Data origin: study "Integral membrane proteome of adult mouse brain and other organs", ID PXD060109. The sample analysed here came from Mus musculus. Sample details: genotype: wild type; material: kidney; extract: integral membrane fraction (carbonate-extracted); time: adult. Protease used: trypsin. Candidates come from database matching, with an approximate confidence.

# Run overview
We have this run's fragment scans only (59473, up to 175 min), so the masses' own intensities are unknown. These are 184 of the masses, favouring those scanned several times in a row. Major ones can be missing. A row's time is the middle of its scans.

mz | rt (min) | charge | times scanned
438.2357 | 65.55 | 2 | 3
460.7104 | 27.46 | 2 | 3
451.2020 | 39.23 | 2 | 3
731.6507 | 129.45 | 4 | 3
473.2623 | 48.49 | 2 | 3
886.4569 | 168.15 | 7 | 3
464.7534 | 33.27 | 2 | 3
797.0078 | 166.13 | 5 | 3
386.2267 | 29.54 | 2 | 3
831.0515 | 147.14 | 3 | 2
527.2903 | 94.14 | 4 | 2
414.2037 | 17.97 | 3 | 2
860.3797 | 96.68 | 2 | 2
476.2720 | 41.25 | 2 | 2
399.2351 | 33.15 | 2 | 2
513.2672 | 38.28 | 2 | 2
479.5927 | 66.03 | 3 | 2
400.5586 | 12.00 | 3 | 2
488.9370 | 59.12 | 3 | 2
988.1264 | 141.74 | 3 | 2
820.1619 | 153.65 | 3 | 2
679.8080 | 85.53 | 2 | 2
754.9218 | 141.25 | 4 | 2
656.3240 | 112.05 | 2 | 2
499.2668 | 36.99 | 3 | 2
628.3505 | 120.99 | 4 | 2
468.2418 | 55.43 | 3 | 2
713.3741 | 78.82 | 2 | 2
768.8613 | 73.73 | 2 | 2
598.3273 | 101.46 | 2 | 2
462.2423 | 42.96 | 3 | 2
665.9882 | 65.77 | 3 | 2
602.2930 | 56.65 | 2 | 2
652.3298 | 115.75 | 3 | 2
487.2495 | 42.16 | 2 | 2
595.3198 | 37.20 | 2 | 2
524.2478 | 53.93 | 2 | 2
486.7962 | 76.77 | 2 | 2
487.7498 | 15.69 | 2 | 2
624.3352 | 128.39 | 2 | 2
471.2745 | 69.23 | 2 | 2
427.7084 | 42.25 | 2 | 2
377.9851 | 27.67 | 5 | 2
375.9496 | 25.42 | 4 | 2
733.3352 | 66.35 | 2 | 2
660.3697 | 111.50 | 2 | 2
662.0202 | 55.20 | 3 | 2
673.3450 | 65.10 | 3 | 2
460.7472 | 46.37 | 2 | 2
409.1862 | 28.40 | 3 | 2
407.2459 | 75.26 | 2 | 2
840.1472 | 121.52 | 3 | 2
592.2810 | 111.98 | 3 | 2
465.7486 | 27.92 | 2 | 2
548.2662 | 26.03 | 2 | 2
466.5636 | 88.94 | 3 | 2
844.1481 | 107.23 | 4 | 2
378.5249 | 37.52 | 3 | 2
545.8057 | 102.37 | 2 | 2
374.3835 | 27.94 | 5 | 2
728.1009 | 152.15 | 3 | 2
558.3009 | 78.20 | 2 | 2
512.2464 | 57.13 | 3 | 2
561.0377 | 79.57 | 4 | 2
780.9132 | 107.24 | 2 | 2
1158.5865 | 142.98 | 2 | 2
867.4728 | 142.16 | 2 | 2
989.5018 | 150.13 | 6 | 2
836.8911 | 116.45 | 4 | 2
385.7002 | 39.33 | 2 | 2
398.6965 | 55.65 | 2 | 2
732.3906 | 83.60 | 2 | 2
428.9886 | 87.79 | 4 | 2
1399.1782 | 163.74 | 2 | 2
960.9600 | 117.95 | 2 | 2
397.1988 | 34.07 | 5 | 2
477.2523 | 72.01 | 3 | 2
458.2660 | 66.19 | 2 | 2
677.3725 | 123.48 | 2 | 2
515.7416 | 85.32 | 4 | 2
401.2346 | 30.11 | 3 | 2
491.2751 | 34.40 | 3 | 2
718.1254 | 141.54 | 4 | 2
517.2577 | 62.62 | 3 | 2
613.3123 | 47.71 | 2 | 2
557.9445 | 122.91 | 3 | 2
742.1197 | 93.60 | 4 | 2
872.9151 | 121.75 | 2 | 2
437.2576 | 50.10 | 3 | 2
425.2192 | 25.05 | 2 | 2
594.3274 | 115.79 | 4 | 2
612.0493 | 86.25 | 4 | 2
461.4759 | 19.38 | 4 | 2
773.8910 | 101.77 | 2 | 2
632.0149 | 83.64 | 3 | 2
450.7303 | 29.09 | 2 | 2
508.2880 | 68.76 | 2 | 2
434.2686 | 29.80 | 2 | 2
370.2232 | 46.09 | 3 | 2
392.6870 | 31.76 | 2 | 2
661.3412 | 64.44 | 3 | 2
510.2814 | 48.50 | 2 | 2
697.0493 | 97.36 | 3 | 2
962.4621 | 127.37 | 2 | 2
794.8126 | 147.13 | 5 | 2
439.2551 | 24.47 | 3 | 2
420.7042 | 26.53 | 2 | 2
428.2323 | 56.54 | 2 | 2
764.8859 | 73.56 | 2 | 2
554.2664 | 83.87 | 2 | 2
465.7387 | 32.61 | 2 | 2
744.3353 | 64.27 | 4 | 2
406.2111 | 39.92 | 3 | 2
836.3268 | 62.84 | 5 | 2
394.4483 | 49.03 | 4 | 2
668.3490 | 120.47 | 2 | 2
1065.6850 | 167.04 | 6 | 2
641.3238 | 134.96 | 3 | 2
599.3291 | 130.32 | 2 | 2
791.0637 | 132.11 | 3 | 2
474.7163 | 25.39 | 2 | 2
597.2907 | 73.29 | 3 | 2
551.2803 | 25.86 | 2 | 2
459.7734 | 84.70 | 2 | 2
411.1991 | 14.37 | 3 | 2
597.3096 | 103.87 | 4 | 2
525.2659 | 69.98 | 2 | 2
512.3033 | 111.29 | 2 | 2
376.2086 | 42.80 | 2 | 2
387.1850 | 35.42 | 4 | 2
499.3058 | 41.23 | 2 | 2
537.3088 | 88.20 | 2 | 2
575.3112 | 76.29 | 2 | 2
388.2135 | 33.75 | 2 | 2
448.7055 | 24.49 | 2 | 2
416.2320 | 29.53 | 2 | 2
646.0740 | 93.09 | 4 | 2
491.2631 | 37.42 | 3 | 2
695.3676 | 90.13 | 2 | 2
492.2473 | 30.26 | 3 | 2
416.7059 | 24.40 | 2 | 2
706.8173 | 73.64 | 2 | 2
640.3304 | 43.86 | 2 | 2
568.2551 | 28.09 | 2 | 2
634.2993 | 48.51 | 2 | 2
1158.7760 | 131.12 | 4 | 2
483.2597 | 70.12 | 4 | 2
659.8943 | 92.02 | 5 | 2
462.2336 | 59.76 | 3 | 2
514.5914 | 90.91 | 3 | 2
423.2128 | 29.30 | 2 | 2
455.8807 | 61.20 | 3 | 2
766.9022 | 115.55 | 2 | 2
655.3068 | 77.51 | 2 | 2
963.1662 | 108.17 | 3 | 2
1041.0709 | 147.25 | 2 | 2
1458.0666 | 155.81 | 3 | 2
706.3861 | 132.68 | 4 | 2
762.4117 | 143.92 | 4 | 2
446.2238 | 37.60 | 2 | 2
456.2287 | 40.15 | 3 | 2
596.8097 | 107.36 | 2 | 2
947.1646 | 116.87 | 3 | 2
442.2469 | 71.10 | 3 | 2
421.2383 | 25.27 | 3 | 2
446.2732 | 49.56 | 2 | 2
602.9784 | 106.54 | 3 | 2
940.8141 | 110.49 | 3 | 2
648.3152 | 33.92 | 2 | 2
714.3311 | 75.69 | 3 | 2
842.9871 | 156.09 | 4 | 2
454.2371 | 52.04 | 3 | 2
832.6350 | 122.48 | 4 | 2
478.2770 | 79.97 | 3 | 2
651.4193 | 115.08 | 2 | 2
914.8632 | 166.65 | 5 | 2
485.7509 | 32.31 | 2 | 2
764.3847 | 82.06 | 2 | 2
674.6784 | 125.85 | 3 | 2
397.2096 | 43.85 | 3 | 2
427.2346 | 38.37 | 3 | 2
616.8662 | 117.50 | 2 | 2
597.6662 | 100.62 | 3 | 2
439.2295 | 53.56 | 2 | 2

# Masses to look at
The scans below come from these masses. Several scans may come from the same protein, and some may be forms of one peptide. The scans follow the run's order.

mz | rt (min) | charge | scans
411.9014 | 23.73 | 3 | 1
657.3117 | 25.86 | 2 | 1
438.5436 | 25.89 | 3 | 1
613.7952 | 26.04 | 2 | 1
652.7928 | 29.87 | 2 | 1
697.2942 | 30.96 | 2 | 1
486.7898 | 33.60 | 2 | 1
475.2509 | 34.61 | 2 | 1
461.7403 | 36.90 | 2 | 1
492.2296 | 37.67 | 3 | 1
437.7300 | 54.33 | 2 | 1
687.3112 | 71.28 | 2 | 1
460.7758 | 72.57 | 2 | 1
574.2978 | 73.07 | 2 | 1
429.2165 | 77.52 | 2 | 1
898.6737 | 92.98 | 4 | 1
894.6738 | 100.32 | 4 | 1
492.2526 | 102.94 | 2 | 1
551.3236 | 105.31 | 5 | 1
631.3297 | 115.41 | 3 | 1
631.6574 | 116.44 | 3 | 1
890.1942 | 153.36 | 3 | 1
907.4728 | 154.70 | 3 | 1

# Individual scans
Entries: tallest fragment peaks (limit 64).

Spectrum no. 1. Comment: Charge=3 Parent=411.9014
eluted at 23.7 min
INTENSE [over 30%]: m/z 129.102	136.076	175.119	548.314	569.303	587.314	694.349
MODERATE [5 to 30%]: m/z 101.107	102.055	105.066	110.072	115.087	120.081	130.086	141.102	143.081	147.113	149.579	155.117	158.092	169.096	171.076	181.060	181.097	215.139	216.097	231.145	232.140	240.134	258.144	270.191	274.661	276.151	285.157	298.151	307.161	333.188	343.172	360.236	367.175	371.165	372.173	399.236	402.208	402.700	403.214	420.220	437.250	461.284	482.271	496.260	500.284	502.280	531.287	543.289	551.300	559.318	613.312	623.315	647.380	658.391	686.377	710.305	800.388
Candidate: RLETSVSTGRK, very strong, 99%
Protein: Peroxisomal membrane protein 11A (Pex11a, Q9Z211)
Annotation: y5 = 548.31; b5 = 587.31; y1-H2O = 129.10; b5-H2O = 569.30; y4 = 461.28; y1 = 147.11; b4 = 500.28; a5 = 559.32; y5 2+ = 274.66; y3 = 360.24; b4-H2O = 482.27; b6 = 686.38; b3 = 399.24; y1-NH3 = 130.09; a6 = 658.39; y6 = 647.38; imm(E) = 102.06; b5-H2O 2+ = 285.16; y4 2+ = 231.15; y5-NH3 = 531.29; imm(K) = 101.11; STGR internal = 402.21; b2 = 270.19

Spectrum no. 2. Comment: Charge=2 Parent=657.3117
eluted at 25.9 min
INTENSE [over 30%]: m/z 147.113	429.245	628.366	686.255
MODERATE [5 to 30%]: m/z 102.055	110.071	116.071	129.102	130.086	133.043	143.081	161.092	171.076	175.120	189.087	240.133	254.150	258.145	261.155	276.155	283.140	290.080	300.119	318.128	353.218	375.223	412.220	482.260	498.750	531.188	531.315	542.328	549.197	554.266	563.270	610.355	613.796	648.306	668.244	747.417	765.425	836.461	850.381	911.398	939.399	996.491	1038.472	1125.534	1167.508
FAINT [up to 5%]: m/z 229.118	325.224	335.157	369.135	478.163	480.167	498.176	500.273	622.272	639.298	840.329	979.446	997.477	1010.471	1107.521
Candidate: STEC[+57.0215]AHPGVVEK, very strong, 99%
Protein: Sodium- and chloride-dependent transporter XTRP3B (Slc6a20b, O88575)
Annotation: y6 = 628.37; b6 = 686.26; y1 = 147.11; y1-H2O = 129.10; y2-H2O = 258.15; y9 = 996.49; y7 = 765.43; b2-H2O = 171.08; y8 = 836.46; b9 = 939.40; y2 = 276.16; b2 = 189.09; y3 = 375.22; b3-H2O = 300.12; y10 = 1125.53; y10 2+ = 563.27; b10 = 1038.47; y1-NH3 = 130.09; b11 = 1167.51; imm(H) = 110.07; a2 = 161.09; y10-H2O 2+ = 554.27; y9 2+ = 498.75; imm(E) = 102.06; PGVVE internal = 482.26; PGVV internal = 353.22; precursor-H2O 2+ = 648.31; y11 2+ = 613.80; y5 = 531.32; y7-H2O = 747.42; PGV internal = 254.15; b3 = 318.13; a9 = 911.40; EC[+57.0215] internal = 290.08; b6-H2O = 668.24; b5-H2O = 531.19; y6-H2O = 610.36; b5 = 549.20; imm(C(cam)) = 133.04; y10-H2O = 1107.52; C[+57.0215]AH internal = 369.14; b8 = 840.33; EC[+57.0215]AH internal = 498.18; VE internal = 229.12; a10 = 1010.47; b4 = 478.16

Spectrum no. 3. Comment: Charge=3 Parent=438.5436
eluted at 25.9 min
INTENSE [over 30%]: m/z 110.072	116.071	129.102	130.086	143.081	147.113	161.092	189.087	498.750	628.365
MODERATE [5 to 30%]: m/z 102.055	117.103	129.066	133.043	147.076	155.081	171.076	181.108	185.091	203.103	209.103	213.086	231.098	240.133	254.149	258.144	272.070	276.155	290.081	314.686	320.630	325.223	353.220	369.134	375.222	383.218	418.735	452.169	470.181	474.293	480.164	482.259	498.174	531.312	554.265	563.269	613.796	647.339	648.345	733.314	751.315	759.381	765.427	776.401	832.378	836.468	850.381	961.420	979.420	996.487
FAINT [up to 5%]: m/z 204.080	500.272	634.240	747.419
Same neutral mass as scan 2, in a different charge state and at about the same time. Shared peaks include that scan's y5, y6, y7, y8, y9, y9 2+, y10 2+ and y11 2+.
Candidate: STEC[+57.0215]AHPGVVEK, very strong, 99%
Protein: Sodium- and chloride-dependent transporter XTRP3B (Slc6a20b, O88575)
Annotation: y6 = 628.37; imm(H) = 110.07; a2 = 161.09; y1-H2O = 129.10; y1 = 147.11; y1-NH3 = 130.09; y9 2+ = 498.75; b2 = 189.09; y10-H2O 2+ = 554.27; y2-H2O = 258.14; imm(E) = 102.06; y6 2+ = 314.69; y10 2+ = 563.27; b2-H2O = 171.08; y2 = 276.16; y5 = 531.31; C[+57.0215]AH internal = 369.13; EC[+57.0215]AH internal = 498.17; TE-CO internal = 203.10; y3 = 375.22; PGVV internal = 353.22; PGVVE internal = 482.26; y8 = 836.47; PGV internal = 254.15; y7 = 765.43; AH internal = 209.10; y7 2+ = 383.22; imm(C(cam)) = 133.04; y11 2+ = 613.80; AH-CO internal = 181.11; EC[+57.0215] internal = 290.08; TE-H2O internal = 213.09; y9 = 996.49; TE internal = 231.10; y8 2+ = 418.74; y4 = 474.29; EC[+57.0215]-H2O internal = 272.07; PG internal = 155.08; y7-H2O = 747.42

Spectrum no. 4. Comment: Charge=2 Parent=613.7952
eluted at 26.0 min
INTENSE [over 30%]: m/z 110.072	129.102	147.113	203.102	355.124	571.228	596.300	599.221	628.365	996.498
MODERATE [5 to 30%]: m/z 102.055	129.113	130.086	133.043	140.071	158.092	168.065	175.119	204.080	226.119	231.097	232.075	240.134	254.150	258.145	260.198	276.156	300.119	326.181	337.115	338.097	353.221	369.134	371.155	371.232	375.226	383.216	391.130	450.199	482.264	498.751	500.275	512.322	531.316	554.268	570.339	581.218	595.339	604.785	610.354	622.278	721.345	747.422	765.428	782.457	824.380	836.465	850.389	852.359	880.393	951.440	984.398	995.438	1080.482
Against scan 2, the neutral mass is about 87.03 Da lighter. The peaks in common include that scan's y2, y3, y5, y6, y7, y8, y9 and y9 2+. Shifted by that mass: that scan's b3 to 231.10 (b2 here), b4 to 391.13 (b3 here), b6 to 599.22 (b5 here), b9 to 852.36 (b8 here), b10 to 951.44 (b9 here).
Candidate: TEC[+57.0215]AHPGVVEK, very strong, 99%
Protein: Sodium- and chloride-dependent transporter XTRP3B (Slc6a20b, O88575)
Annotation: y6 = 628.37; y1-H2O = 129.10; y1 = 147.11; a2 = 203.10; imm(H) = 110.07; y9 = 996.50; b5 = 599.22; a5 = 571.23; b2 = 231.10; y1-NH3 = 130.09; imm(C(cam)) = 133.04; y2-H2O = 258.15; y9 2+ = 498.75; y7 = 765.43; b8 = 852.36; b9 = 951.44; b10 = 1080.48; y8 = 836.47; C[+57.0215]A-CO internal = 204.08; y2 = 276.16; b3 = 391.13; PGVVE internal = 482.26; a8 = 824.38; b5 2+ = 300.12; y3 = 375.23; C[+57.0215]A internal = 232.08; imm(E) = 102.06; y7-H2O = 747.42; PGV internal = 254.15; PGVV internal = 353.22; C[+57.0215]AH internal = 369.13; y7 2+ = 383.22; y5 = 531.32; y6-H2O = 610.35; precursor-H2O 2+ = 604.79; y10-H2O 2+ = 554.27; b5-H2O = 581.22

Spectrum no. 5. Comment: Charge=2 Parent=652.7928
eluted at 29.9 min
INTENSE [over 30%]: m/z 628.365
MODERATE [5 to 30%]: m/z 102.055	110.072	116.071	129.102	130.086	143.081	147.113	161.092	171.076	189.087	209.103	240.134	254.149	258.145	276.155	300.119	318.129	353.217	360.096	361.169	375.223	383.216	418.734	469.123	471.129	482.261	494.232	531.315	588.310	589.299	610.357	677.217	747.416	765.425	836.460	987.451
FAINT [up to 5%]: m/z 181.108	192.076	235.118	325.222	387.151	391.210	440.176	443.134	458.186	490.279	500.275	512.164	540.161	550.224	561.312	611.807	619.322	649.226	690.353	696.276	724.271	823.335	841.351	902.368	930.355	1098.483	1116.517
Against scan 2, this peptide measures about 9.04 Da lighter. Shared peaks include that scan's b3, y1, y2, y3, y5, y6, y7 and y8. Shifted by that mass: that scan's b4 to 469.12, b5 to 540.16, b6 to 677.22, b9 to 930.36, y9 to 987.45.
Candidate: STEC[+47.9847]AHPGVVEK, strong, 90%
Protein: Sodium- and chloride-dependent transporter XTRP3B (Slc6a20b, O88575)
Annotation: y6 = 628.37; y7 = 765.43; y1 = 147.11; imm(H) = 110.07; y3 = 375.22; y2-H2O = 258.15; y2 = 276.16; y7 2+ = 383.22; y1-H2O = 129.10; AH internal = 209.10; y8 2+ = 418.73; b6 = 677.22; y8 = 836.46; b2-H2O = 171.08; b3-H2O = 300.12; y1-NH3 = 130.09; y7-H2O = 747.42; b3 = 318.13; y5 = 531.32; a2 = 161.09; PGVVE internal = 482.26; b2 = 189.09; y9 = 987.45; PGV internal = 254.15; y9 2+ = 494.23; C[+47.9847]AH internal = 360.10; imm(E) = 102.06; b4 = 469.12; PGVV internal = 353.22; y6-H2O = 610.36; a6 = 649.23; AH-CO internal = 181.11; b9 = 930.36; HPGV internal = 391.21; y10-H2O = 1098.48; b5 = 540.16; HP internal = 235.12; a9 = 902.37; a5 = 512.16

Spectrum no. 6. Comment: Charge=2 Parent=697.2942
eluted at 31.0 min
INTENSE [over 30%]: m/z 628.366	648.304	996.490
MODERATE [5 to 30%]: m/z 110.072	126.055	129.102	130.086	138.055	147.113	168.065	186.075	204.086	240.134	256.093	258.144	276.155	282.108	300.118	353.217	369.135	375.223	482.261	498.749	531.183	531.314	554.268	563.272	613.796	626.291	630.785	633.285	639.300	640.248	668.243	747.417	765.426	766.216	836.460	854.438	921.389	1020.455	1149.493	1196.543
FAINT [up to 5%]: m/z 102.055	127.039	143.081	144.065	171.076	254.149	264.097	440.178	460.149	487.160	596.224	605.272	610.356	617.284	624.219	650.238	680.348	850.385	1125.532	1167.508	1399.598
Relative to scan 3, this peptide measures about 79.96 Da heavier. The peaks in common include that scan's y5, y6, y7, y8, y9, y9 2+, y10 2+ and y11 2+.
Candidate: S[+79.9663]TEC[+57.0215]AHPGVVEK, very strong, 98%
Protein: Sodium- and chloride-dependent transporter XTRP3B (Slc6a20b, O88575)
Annotation: precursor-H3PO4 2+ = 648.30; y6 = 628.37; y9 = 996.49; y1 = 147.11; b6-H3PO4 = 668.24; y1-H2O = 129.10; y9 2+ = 498.75; y2 = 276.16; y7 = 765.43; y2-H2O = 258.14; y3 = 375.22; y1-NH3 = 130.09; imm(H) = 110.07; b11-H3PO4 = 1149.49; b9-H3PO4 = 921.39; b10-H3PO4 = 1020.46; y8 = 836.46; b3-H3PO4 = 300.12; y11 2+ = 613.80; C[+57.0215]AH internal = 369.14; PGVVE internal = 482.26; y10-H2O 2+ = 554.27; y5 = 531.31; y7-H2O = 747.42; y10 2+ = 563.27; b6 = 766.22; PGVV internal = 353.22; b5-H3PO4 = 531.18; y6-H2O = 610.36; imm(E) = 102.06; y10 = 1125.53; b4-H3PO4 = 460.15; b2-H3PO4 = 171.08; PGV internal = 254.15

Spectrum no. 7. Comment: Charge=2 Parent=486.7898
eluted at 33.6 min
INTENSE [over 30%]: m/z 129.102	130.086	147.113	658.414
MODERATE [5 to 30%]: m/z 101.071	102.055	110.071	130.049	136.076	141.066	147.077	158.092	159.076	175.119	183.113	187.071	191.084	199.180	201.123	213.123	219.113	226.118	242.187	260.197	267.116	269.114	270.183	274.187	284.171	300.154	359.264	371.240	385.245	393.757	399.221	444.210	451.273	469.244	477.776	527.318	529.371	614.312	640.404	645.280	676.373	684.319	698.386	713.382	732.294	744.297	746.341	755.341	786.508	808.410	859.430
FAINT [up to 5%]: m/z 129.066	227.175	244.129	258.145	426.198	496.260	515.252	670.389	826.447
Candidate: ADKEAVVLK, very strong, 99%
Protein: Peroxisomal membrane protein 11A (Pex11a, Q9Z211)
Annotation: y1-H2O = 129.10; y1 = 147.11; y1-NH3 = 130.09; y6 = 658.41; y2 = 260.20; y7 2+ = 393.76; b6 = 614.31; b7 = 713.38; y7-NH3 2+ = 385.25; y5 = 529.37; y8 2+ = 451.27; y7 = 786.51; y3 = 359.26; a2 = 159.08; EAV internal = 300.15; imm(E) = 102.06; y6-H2O = 640.40; b4 = 444.21; b2 = 187.07; EAVV internal = 399.22; AVV internal = 270.18; y2-H2O = 242.19; b5 = 515.25; b4-H2O = 426.20

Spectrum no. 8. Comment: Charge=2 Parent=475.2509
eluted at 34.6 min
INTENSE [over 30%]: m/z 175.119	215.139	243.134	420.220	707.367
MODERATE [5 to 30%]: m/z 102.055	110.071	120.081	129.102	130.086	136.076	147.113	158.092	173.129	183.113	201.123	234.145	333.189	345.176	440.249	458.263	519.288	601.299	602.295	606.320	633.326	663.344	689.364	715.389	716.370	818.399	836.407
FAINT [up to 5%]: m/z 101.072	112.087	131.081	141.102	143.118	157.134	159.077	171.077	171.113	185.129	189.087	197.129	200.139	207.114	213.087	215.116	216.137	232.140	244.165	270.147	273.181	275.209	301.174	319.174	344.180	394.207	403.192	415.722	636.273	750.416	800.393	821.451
Candidate: LETSVSTGR, very strong, 99%
Protein: Peroxisomal membrane protein 11A (Pex11a, Q9Z211)
Annotation: y7 = 707.37; a2 = 215.14; y1 = 175.12; y4 = 420.22; b2 = 243.13; y6 = 606.32; y5 = 519.29; y8 = 836.41; y8-H2O = 818.40; imm(E) = 102.06; VSTG internal = 345.18; y3 = 333.19; y7-H2O = 689.36; y1-NH3 = 158.09; TS internal = 189.09; TG internal = 159.08; b3 = 344.18; y2 = 232.14; TG-CO internal = 131.08; y2-NH3 = 215.12; imm(R-NH3) = 112.09; TS-H2O internal = 171.08; y4-NH3 = 403.19

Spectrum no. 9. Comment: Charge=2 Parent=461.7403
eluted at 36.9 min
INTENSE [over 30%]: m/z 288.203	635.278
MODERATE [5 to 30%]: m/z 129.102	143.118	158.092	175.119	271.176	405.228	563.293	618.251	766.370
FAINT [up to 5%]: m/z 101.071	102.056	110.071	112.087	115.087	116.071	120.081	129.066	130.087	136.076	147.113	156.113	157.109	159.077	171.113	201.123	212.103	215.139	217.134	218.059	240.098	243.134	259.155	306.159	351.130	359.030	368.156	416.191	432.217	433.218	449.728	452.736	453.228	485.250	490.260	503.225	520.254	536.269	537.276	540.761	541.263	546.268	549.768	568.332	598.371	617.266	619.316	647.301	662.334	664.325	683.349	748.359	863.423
Candidate: RFESDLR, very strong, 99%
Protein: Sodium- and chloride-dependent transporter XTRP3B (Slc6a20b, O88575) (or a close relative)
Annotation: y2 = 288.20; b5 = 635.28; y1 = 175.12; b5-NH3 = 618.25; y6 = 766.37; y1-NH3 = 158.09; y2-NH3 = 271.18; a3 = 405.23; precursor-NH3 2+ = 453.23; imm(R-NH3) = 112.09; y1-H2O = 157.11; b6 = 748.36; imm(E) = 102.06; imm(F) = 120.08; b3 = 433.22; b4 = 520.25; y4 = 490.26; b5-H2O = 617.27; precursor-H2O 2+ = 452.74; b4-NH3 = 503.23; b3-NH3 = 416.19

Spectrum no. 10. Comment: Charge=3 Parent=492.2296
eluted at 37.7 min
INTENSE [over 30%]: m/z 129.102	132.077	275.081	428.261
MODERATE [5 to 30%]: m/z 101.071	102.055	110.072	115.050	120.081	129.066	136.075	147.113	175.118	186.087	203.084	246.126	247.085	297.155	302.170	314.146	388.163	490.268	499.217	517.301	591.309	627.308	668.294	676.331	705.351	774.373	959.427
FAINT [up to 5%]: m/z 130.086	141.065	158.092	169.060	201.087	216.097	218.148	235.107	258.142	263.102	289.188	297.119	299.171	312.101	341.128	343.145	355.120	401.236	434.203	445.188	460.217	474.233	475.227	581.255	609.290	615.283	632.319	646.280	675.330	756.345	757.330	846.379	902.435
Candidate: no peptide assigned

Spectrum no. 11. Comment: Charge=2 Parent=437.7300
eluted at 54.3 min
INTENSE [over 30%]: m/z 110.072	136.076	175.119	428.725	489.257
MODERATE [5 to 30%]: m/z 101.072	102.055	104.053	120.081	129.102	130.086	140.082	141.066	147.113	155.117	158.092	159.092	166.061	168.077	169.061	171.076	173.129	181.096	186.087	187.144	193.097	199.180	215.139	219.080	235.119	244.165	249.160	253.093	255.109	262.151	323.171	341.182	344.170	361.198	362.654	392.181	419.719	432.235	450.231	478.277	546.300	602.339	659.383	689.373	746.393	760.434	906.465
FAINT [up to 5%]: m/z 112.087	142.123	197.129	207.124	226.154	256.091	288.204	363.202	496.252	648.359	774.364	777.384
Candidate: QGSIGAWR, very strong, 99%
Protein: Sodium- and chloride-dependent transporter XTRP3B (Slc6a20b, O88575) (or a close relative)
Annotation: y4 = 489.26; precursor-H2O 2+ = 428.73; y1 = 175.12; y6 = 689.37; y7 = 746.39; y5 = 602.34; b2-H2O = 168.08; y2 = 361.20; a1 = 101.07; a2 = 158.09; imm(W) = 159.09; y3 = 432.24; b3-H2O = 255.11; y2-NH3 = 344.17; b2-NH3 = 169.06; b2 = 186.09; b3-NH3 = 256.09; b6-H2O = 496.25; imm(R-NH3) = 112.09

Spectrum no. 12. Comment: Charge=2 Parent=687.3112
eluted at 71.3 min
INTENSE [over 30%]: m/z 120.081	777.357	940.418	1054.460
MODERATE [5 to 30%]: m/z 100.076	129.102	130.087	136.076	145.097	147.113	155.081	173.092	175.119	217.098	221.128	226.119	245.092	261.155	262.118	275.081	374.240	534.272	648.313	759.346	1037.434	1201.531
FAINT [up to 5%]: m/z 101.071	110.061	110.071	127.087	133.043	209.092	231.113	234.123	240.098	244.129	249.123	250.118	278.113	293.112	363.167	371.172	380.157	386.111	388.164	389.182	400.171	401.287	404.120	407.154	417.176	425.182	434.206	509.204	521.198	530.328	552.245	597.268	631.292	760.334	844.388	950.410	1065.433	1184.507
Candidate: ATFNYENC[+57.0215]LNK, very strong, 99%
Protein: Sodium- and chloride-dependent transporter XTRP3B (Slc6a20b, O88575) (or a close relative)
Annotation: imm(F) = 120.08; y7 = 940.42; y8 = 1054.46; y6 = 777.36; y5 = 648.31; y1-H2O = 129.10; FN internal = 262.12; y2 = 261.16; a2 = 145.10; b2 = 173.09; TF-CO internal = 221.13; y9 = 1201.53; y1 = 147.11; imm(Y) = 136.08; y4 = 534.27; y8-NH3 = 1037.43; y3 = 374.24; y6-H2O = 759.35; NC[+57.0215] internal = 275.08; y1-NH3 = 130.09; b2-H2O = 155.08; TF internal = 249.12; y9-NH3 = 1184.51; FN-CO internal = 234.12; y2-NH3 = 244.13; NY-CO internal = 250.12; y5-NH3 = 631.29; NC[+57.0215]L internal = 388.16; y6 2+ = 389.18; NY internal = 278.11; y6-NH3 = 760.33; TF-H2O internal = 231.11; b4 = 434.21; NYE internal = 407.15; imm(C(cam)) = 133.04; FNY internal = 425.18; TFN internal = 363.17; b5 = 597.27; b4-NH3 = 417.18; YE internal = 293.11; NYEN internal = 521.20

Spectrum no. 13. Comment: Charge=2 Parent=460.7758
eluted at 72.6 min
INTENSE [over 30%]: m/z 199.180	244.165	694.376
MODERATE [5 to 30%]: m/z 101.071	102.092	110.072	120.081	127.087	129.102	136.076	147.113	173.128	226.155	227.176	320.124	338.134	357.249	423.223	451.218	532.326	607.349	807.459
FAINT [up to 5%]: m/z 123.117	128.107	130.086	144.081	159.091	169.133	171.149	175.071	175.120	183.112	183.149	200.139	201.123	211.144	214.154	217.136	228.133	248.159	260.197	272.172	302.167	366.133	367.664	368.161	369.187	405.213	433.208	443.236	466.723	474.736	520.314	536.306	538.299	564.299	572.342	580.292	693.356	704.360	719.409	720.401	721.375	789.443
Candidate: IISSYLPK, very strong, 99%
Protein: Sodium- and chloride-dependent transporter XTRP3B (Slc6a20b, O88575)
Annotation: y2 = 244.17; a2 = 199.18; y6 = 694.38; SSY-H2O internal = 320.12; SSY internal = 338.13; imm(Y) = 136.08; y7 = 807.46; b2 = 227.18; y1 = 147.11; y1-H2O = 129.10; y2-H2O = 226.16; ISSY internal = 451.22; y3 = 357.25; IS-CO internal = 173.13; y5 = 607.35; IS internal = 201.12; y1-NH3 = 130.09; y4 = 520.31; IS-H2O internal = 183.11; LP-CO internal = 183.15; a5 = 536.31; b5 = 564.30; y7-H2O = 789.44; LP internal = 211.14; SS internal = 175.07

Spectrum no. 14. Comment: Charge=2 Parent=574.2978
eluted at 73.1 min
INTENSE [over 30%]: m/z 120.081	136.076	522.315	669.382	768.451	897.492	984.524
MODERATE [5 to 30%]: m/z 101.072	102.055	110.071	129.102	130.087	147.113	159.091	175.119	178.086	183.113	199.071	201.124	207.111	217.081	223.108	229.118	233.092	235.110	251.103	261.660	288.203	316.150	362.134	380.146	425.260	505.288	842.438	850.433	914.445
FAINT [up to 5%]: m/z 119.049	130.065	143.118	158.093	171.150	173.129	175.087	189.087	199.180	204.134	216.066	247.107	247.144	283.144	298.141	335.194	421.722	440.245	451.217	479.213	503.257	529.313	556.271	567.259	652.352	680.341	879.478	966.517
Candidate: YSEVFPHIR, very strong, 99%
Protein: Sodium- and chloride-dependent transporter XTRP3B (Slc6a20b, O88575) (or a close relative)
Annotation: imm(Y) = 136.08; y4 = 522.32; y5 = 669.38; y6 = 768.45; y8 = 984.52; imm(F) = 120.08; y7 = 897.49; b3-H2O = 362.13; y1 = 175.12; b2-H2O = 233.09; a2 = 223.11; b2 = 251.10; imm(H) = 110.07; b3 = 380.15; SE internal = 217.08; imm(E) = 102.06; EV-CO internal = 201.12; SEV internal = 316.15; y4-NH3 = 505.29; y4 2+ = 261.66; y3 = 425.26; EV internal = 229.12; SE-H2O internal = 199.07; y2 = 288.20; y7-H2O 2+ = 440.25; y5-NH3 = 652.35; a4 = 451.22; y5 2+ = 335.19; y8-H2O = 966.52; SE-CO internal = 189.09; SEV-H2O internal = 298.14; y7-H2O = 879.48; y1-NH3 = 158.09; b4 = 479.21; VF internal = 247.14

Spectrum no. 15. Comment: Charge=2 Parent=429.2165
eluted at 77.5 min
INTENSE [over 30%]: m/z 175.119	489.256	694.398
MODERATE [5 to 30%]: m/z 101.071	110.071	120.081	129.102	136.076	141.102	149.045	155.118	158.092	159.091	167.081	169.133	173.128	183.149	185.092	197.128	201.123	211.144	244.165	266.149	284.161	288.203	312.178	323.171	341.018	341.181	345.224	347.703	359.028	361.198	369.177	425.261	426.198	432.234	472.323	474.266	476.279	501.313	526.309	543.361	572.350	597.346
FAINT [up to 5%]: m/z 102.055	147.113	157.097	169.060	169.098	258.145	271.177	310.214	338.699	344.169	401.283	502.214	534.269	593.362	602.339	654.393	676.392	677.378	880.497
Against scan 11, this peptide measures about 17.03 Da lighter. Recurring here: that scan's y1, y2, y3, y4 and y5. Moved by the same mass: scan 11's b2 to 169.06.
Candidate: [-17.0265]-QGSIGAWR, very strong, 99%
Protein: Sodium- and chloride-dependent transporter XTRP3B (Slc6a20b, O88575) (or a close relative)
Annotation: y4 = 489.26; y1 = 175.12; y2 = 361.20; a4 = 341.18; y3 = 432.23; imm(W) = 159.09; b5 = 426.20; y1-NH3 = 158.09; b4 = 369.18; imm(Q) = 101.07; y2-NH3 = 344.17; GSI internal = 258.15; y5 = 602.34; b2 = 169.06
Another precursor seems to contribute: LPVPSVPATIHR (3+), giving b2 = 211.14; b3 = 310.21; y2 = 312.18; y3 = 425.26; y4 = 526.31; b6 = 593.36; y5 = 597.35; y6 = 694.40; y8 = 880.50

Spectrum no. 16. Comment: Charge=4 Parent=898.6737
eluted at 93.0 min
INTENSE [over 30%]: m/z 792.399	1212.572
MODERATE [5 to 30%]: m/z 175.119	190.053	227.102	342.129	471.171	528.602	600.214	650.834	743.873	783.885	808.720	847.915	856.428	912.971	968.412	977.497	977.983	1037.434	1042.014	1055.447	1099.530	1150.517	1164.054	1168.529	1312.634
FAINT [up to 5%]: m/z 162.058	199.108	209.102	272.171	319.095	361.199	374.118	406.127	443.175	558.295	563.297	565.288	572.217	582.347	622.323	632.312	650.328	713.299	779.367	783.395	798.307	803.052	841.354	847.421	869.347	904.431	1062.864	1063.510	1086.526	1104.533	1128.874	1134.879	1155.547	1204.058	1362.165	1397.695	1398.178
Candidate: [+42.0106]-M[+15.9949]ESPSAHAVSLPEDEELQPWGGAGGPGQHPGRPR, very strong, 99%
Protein: Sodium- and chloride-dependent transporter XTRP3B (Slc6a20b, O88575)
Annotation: y16 2+ = 792.40; y23 2+ = 1212.57; b1 = 190.05; y17 2+ = 856.43; y14 2+ = 650.83; b11 = 1168.53; b11-H2O = 1150.52; y18 2+ = 912.97; PEDEE internal = 600.21; y21 2+ = 1099.53; b10-H2O = 1037.43; b9 = 968.41; y23 3+ = 808.72; b10 = 1055.45; b3-CH4SO = 342.13; y16 3+ = 528.60; y20 2+ = 1042.01; y17-NH3 2+ = 847.92; y15 2+ = 743.87; PEDE internal = 471.17; y19 2+ = 977.50; y25 2+ = 1312.63; y22 2+ = 1164.05; y1 = 175.12; PE internal = 227.10; y16-NH3 2+ = 783.89; b8 = 869.35; a8 = 841.35; PEDEEL internal = 713.30; y23-NH3 2+ = 1204.06; y13 2+ = 622.32; b7 = 798.31; y33 3+ = 1134.88; b2 = 319.10; b3 = 406.13; PE-CO internal = 199.11; y27 2+ = 1397.70; y26 2+ = 1362.17; a1 = 162.06; EDE internal = 374.12; b11-CH4SO = 1104.53; y2 = 272.17; y11 2+ = 558.30; y5 = 582.35; PSAHAV internal = 563.30; AH internal = 209.10

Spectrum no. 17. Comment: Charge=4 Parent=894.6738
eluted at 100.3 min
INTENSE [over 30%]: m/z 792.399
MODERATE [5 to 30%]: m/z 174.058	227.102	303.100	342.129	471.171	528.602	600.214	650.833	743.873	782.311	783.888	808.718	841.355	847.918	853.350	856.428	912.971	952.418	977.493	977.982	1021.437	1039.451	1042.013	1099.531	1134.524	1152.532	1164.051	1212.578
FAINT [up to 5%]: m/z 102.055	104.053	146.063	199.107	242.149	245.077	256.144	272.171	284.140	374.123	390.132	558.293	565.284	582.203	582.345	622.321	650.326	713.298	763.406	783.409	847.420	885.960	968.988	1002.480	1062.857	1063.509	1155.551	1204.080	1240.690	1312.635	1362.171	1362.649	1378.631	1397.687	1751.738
Compared with scan 16, the neutral mass is about 16.00 Da lighter. Recurring here: scan 16's y20 2+, y21 2+, y22 2+, y23 2+, y23 3+, y25 2+, y26 2+ and y27 2+. Shifted by that mass: that scan's b1 to 174.06, b2 to 303.10, b3 to 390.13, b7 to 782.31, b8 to 853.35.
Candidate: [+42.0106]-MESPSAHAVSLPEDEELQPWGGAGGPGQHPGRPR, very strong, 99%
Protein: Sodium- and chloride-dependent transporter XTRP3B (Slc6a20b, O88575)
Annotation: y16 2+ = 792.40; y23 2+ = 1212.58; b33 3+ = 1134.52; y17 2+ = 856.43; b11 = 1152.53; y14 2+ = 650.83; b9 = 952.42; PEDEE internal = 600.21; y18 2+ = 912.97; b10-H2O = 1021.44; y15 2+ = 743.87; y16 3+ = 528.60; b10 = 1039.45; y21 2+ = 1099.53; PED internal = 342.13; y23 3+ = 808.72; y17-NH3 2+ = 847.92; b1 = 174.06; PEDE internal = 471.17; y19 2+ = 977.49; b8 = 853.35; y20 2+ = 1042.01; y16-NH3 2+ = 783.89; b2 = 303.10; PE internal = 227.10; b7 = 782.31; y22 2+ = 1164.05; a1 = 146.06; PEDEEL internal = 713.30; y25 2+ = 1312.64; imm(E) = 102.06; y13 2+ = 622.32; y11 2+ = 558.29; y2 = 272.17; b3 = 390.13; y31 3+ = 1062.86; y5 = 582.35; imm(M) = 104.05; ED internal = 245.08; PW internal = 284.14; PE-CO internal = 199.11; y26 2+ = 1362.17; y27 2+ = 1397.69; b13 = 1378.63; PW-CO internal = 256.14; LQ internal = 242.15; b16 = 1751.74

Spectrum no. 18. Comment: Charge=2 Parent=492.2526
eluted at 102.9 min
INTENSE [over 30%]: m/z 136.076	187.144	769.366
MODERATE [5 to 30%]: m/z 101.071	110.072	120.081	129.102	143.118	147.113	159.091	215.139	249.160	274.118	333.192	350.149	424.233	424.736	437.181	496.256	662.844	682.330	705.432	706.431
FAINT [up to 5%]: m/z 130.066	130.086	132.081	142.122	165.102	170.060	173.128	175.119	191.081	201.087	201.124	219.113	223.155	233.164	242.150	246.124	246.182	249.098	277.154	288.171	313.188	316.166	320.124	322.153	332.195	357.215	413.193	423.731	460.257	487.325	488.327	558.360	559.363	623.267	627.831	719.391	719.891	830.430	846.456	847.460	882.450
Candidate: TLSWYWK, very strong, 99%
Protein: Sodium- and chloride-dependent transporter XTRP3B (Slc6a20b, O88575) (or a close relative)
Annotation: a2 = 187.14; imm(Y) = 136.08; y5 = 769.37; y2 = 333.19; SW internal = 274.12; y3 = 496.26; b2 = 215.14; SWY internal = 437.18; imm(W) = 159.09; y1 = 147.11; y1-H2O = 129.10; WY internal = 350.15; y4 = 682.33; SW-CO internal = 246.12; WY-CO internal = 322.15; y2-NH3 = 316.17; y1-NH3 = 130.09; y6 = 882.45; LS-CO internal = 173.13; LS internal = 201.12

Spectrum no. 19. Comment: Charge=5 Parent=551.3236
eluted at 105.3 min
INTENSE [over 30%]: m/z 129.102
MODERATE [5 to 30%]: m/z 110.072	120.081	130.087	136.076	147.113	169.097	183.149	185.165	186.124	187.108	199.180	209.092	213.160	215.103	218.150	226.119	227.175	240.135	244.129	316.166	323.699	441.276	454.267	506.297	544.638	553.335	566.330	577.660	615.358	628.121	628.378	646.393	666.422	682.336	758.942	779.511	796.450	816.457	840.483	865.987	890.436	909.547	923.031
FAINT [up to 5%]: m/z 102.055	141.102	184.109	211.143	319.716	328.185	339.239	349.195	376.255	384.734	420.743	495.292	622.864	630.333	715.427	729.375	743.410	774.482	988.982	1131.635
Candidate: DKPLKDVIIVDSGKIEVEKPFAIAK, very strong, 99%
Protein: Peptidyl-prolyl cis-trans isomerase B (Ppib, P24369)
Annotation: y1-H2O = 129.10; y6 = 646.39; b2-H2O = 226.12; y15 2+ = 816.46; y16 2+ = 865.99; imm(F) = 120.08; y1 = 147.11; y10 2+ = 566.33; PLKDVI internal = 666.42; y2 = 218.15; y16 3+ = 577.66; y14 2+ = 758.94; y6 2+ = 323.70; y1-NH3 = 130.09; y14 3+ = 506.30; b2 = 244.13; y15 3+ = 544.64; b4 = 454.27; PLKDV internal = 553.34; b7 = 796.45; PFA internal = 316.17; y17 3+ = 615.36; b8 = 909.55; imm(E) = 102.06; y11 2+ = 622.86; KPL internal = 339.24; y13 2+ = 715.43; b6 2+ = 349.20; y10 = 1131.64; DVI internal = 328.19; y7 = 774.48

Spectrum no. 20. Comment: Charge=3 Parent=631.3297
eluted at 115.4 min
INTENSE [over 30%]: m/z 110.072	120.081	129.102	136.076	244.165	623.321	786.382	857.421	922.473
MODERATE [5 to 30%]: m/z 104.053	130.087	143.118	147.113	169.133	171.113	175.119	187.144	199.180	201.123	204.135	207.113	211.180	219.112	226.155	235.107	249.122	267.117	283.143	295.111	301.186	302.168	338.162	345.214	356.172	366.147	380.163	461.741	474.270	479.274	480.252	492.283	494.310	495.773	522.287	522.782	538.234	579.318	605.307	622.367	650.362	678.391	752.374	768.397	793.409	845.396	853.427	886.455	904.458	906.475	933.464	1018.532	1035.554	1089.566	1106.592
Candidate: GLTLHGATNGLAYMFTPK, very strong, 99%
Protein: Sodium- and chloride-dependent transporter XTRP3B (Slc6a20b, O88575)
Annotation: y2 = 244.17; imm(Y) = 136.08; b10 = 922.47; y7 = 857.42; imm(F) = 120.08; y6 = 786.38; y5 = 623.32; y1-H2O = 129.10; imm(H) = 110.07; a2 = 143.12; y1 = 147.11; y3 = 345.21; y4 = 492.28; AY-CO internal = 207.11; y2-H2O = 226.16; AY internal = 235.11; b7 = 650.36; YM-CO internal = 267.12; y4-H2O = 474.27; b12 = 1106.59; b2 = 171.11; b11 = 1035.55; b10-H2O = 904.46; y1-NH3 = 130.09; YM internal = 295.11; b10 2+ = 461.74; FT internal = 249.12; AYM internal = 366.15; b11-NH3 = 1018.53; b12-NH3 = 1089.57; a7 = 622.37; y5-H2O = 605.31; MFT internal = 380.16; imm(M) = 104.05; b6 = 579.32

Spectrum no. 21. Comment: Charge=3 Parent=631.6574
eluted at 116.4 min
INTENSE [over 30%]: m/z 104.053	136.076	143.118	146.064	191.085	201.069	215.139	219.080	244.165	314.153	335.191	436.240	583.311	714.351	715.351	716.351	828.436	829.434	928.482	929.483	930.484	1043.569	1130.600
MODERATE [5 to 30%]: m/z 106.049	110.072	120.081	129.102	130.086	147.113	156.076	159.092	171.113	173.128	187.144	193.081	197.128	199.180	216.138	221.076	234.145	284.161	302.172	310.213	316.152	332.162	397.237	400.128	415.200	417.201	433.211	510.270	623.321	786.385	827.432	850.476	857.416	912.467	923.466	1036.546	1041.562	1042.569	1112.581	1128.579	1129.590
Against scan 20, the neutral mass is about 0.98 Da heavier. Shared peaks include that scan's b2, y1, y2, y5, y6 and y7. Moved by the same mass: scan 20's b10 to 923.47, b11 to 1036.55.
Candidate: GLTLHGATN[+0.9840]GLAYMFTPK, moderate, 80%
Protein: Sodium- and chloride-dependent transporter XTRP3B (Slc6a20b, O88575), if the peptide is right
Annotation: imm(M) = 104.05; imm(Y) = 136.08; y2 = 244.17; a2 = 143.12; y1-H2O = 129.10; y1 = 147.11; y7 = 857.42; b10 = 923.47; y6 = 786.39; imm(F) = 120.08; y1-NH3 = 130.09; b11 = 1036.55; imm(H) = 110.07; y5 = 623.32; b2 = 171.11

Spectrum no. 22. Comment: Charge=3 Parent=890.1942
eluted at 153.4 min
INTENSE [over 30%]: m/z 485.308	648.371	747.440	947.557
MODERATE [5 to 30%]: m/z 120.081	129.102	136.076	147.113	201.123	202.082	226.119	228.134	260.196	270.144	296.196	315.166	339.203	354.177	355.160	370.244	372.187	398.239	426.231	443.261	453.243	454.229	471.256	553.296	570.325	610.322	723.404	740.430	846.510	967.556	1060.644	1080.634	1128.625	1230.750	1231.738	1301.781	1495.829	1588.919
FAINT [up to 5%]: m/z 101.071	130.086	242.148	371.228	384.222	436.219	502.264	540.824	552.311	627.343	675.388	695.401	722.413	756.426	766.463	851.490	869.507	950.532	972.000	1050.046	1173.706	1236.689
Candidate: SNLGVVGLGGLISSLAGLLTVVYPQLK, very strong, 99%
Protein: Peroxisomal membrane protein 11A (Pex11a, Q9Z211)
Annotation: y4 = 485.31; y8 = 947.56; y5 = 648.37; y6 = 747.44; y9 = 1060.64; b5 = 471.26; y7 = 846.51; b2 = 202.08; y11 = 1230.75; PQ internal = 226.12; PQL internal = 339.20; b4 = 372.19; y12 = 1301.78; b5-NH3 = 454.23; b6-NH3 = 553.30; b6 = 570.33; b8-NH3 = 723.40; a5 = 443.26; imm(Y) = 136.08; b8 = 740.43; b3 = 315.17; b4-NH3 = 355.16; y2 = 260.20; b5-H2O = 453.24; b11 = 967.56; IS internal = 201.12; y1 = 147.11; b12 = 1080.63; y1-H2O = 129.10; b7-NH3 = 610.32; NL internal = 228.13; b4-H2O = 354.18; y15 = 1588.92; y3-H2O = 370.24; b7 = 627.34; b8-H2O = 722.41; QL internal = 242.15; b14-H2O = 1236.69; b11-NH3 = 950.53; imm(Q) = 101.07; b6-H2O = 552.31; y3-NH3 = 371.23; y1-NH3 = 130.09; NLGV internal = 384.22; YPQL internal = 502.26

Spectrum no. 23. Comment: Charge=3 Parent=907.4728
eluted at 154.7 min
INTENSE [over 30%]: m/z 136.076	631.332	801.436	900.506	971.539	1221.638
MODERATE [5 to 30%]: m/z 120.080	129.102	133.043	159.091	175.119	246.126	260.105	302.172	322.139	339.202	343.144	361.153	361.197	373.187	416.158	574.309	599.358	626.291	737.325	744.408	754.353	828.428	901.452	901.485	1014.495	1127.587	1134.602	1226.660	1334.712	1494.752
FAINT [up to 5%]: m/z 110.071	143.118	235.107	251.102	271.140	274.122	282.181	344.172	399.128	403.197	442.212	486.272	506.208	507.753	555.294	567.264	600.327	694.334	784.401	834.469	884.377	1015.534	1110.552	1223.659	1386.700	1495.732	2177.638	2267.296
Candidate: WDNPLQFLLVC[+57.0215]ISYAVGLGNVWR, very strong, 99%
Protein: Sodium- and chloride-dependent transporter XTRP3B (Slc6a20b, O88575)
Annotation: y7 = 801.44; y9 = 971.54; y8 = 900.51; y5 = 631.33; y11 = 1221.64; imm(Y) = 136.08; y6 = 744.41; C[+57.0215]IS-H2O internal = 343.14; b8 = 1014.50; y2 = 361.20; y1 = 175.12; y10 = 1134.60; imm(F) = 120.08; b9 = 1127.59; imm(C(cam)) = 133.04; b10 = 1226.66; y4 = 574.31; PLQ internal = 339.20; b6 = 754.35; imm(W) = 159.09; y13 = 1494.75; y12 = 1334.71; VC[+57.0215] internal = 260.11; b6-NH3 = 737.33; b3 = 416.16; C[+57.0215]IS internal = 361.15; LVC[+57.0215] internal = 373.19; SYA internal = 322.14; b5 = 626.29; PLQFL internal = 599.36; SY internal = 251.10; YA internal = 235.11; b9-NH3 = 1110.55; b11 = 1386.70; GNV internal = 271.14; a2 = 274.12; b3-NH3 = 399.13; y7-NH3 = 784.40; y2-NH3 = 344.17; y9 2+ = 486.27

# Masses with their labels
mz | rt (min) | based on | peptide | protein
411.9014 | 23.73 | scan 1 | RLETSVSTGRK | Pex11a
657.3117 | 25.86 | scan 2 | STEC[+57.0215]AHPGVVEK | Slc6a20b
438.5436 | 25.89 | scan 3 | STEC[+57.0215]AHPGVVEK | Slc6a20b
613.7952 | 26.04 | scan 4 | TEC[+57.0215]AHPGVVEK | Slc6a20b
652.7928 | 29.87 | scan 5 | STEC[+47.9847]AHPGVVEK | Slc6a20b
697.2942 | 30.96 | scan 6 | S[+79.9663]TEC[+57.0215]AHPGVVEK | Slc6a20b
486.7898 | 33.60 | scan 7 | ADKEAVVLK | Pex11a
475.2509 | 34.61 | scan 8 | LETSVSTGR | Pex11a
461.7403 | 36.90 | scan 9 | RFESDLR | Slc6a20b (or a close relative)
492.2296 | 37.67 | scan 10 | unknown | -
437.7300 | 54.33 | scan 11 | QGSIGAWR | Slc6a20b (or a close relative)
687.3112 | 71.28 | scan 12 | ATFNYENC[+57.0215]LNK | Slc6a20b (or a close relative)
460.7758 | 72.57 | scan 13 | IISSYLPK | Slc6a20b
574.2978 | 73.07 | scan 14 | YSEVFPHIR | Slc6a20b (or a close relative)
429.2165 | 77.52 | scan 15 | [-17.0265]-QGSIGAWR | Slc6a20b (or a close relative)
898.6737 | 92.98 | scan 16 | [+42.0106]-M[+15.9949]ESPSAHAVSLPEDEELQPWGGAGGPGQHPGRPR | Slc6a20b
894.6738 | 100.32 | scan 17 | [+42.0106]-MESPSAHAVSLPEDEELQPWGGAGGPGQHPGRPR | Slc6a20b
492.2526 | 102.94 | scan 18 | TLSWYWK | Slc6a20b (or a close relative)
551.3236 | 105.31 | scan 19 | DKPLKDVIIVDSGKIEVEKPFAIAK | Ppib
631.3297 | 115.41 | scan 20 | GLTLHGATNGLAYMFTPK | Slc6a20b
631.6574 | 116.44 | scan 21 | GLTLHGATN[+0.9840]GLAYMFTPK (uncertain) | Slc6a20b, if the peptide is right
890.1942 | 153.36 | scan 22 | SNLGVVGLGGLISSLAGLLTVVYPQLK | Pex11a
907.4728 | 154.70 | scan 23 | WDNPLQFLLVC[+57.0215]ISYAVGLGNVWR | Slc6a20b

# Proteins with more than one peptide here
- Scans 1, 7, 8 and 22: 4 peptides of Peroxisomal membrane protein 11A (Pex11a, Q9Z211). These scans cover residues 36-44, 47-57 and 216-242 of its 246 residues.
- Scans 2, 3, 4, 5, 6, 9, 11, 12, 13, 14, 15, 16, 17, 18, 20 and 23: 11 peptides of Sodium- and chloride-dependent transporter XTRP3B (Slc6a20b, O88575). These scans cover residues 1-46, 51-73, 114-121, 257-274, 345-355, 391-399, 466-473, 531-537 and 543-549 of its 635 residues. 5 of the peptides could also come from a close relative. Scan 21 may belong here too.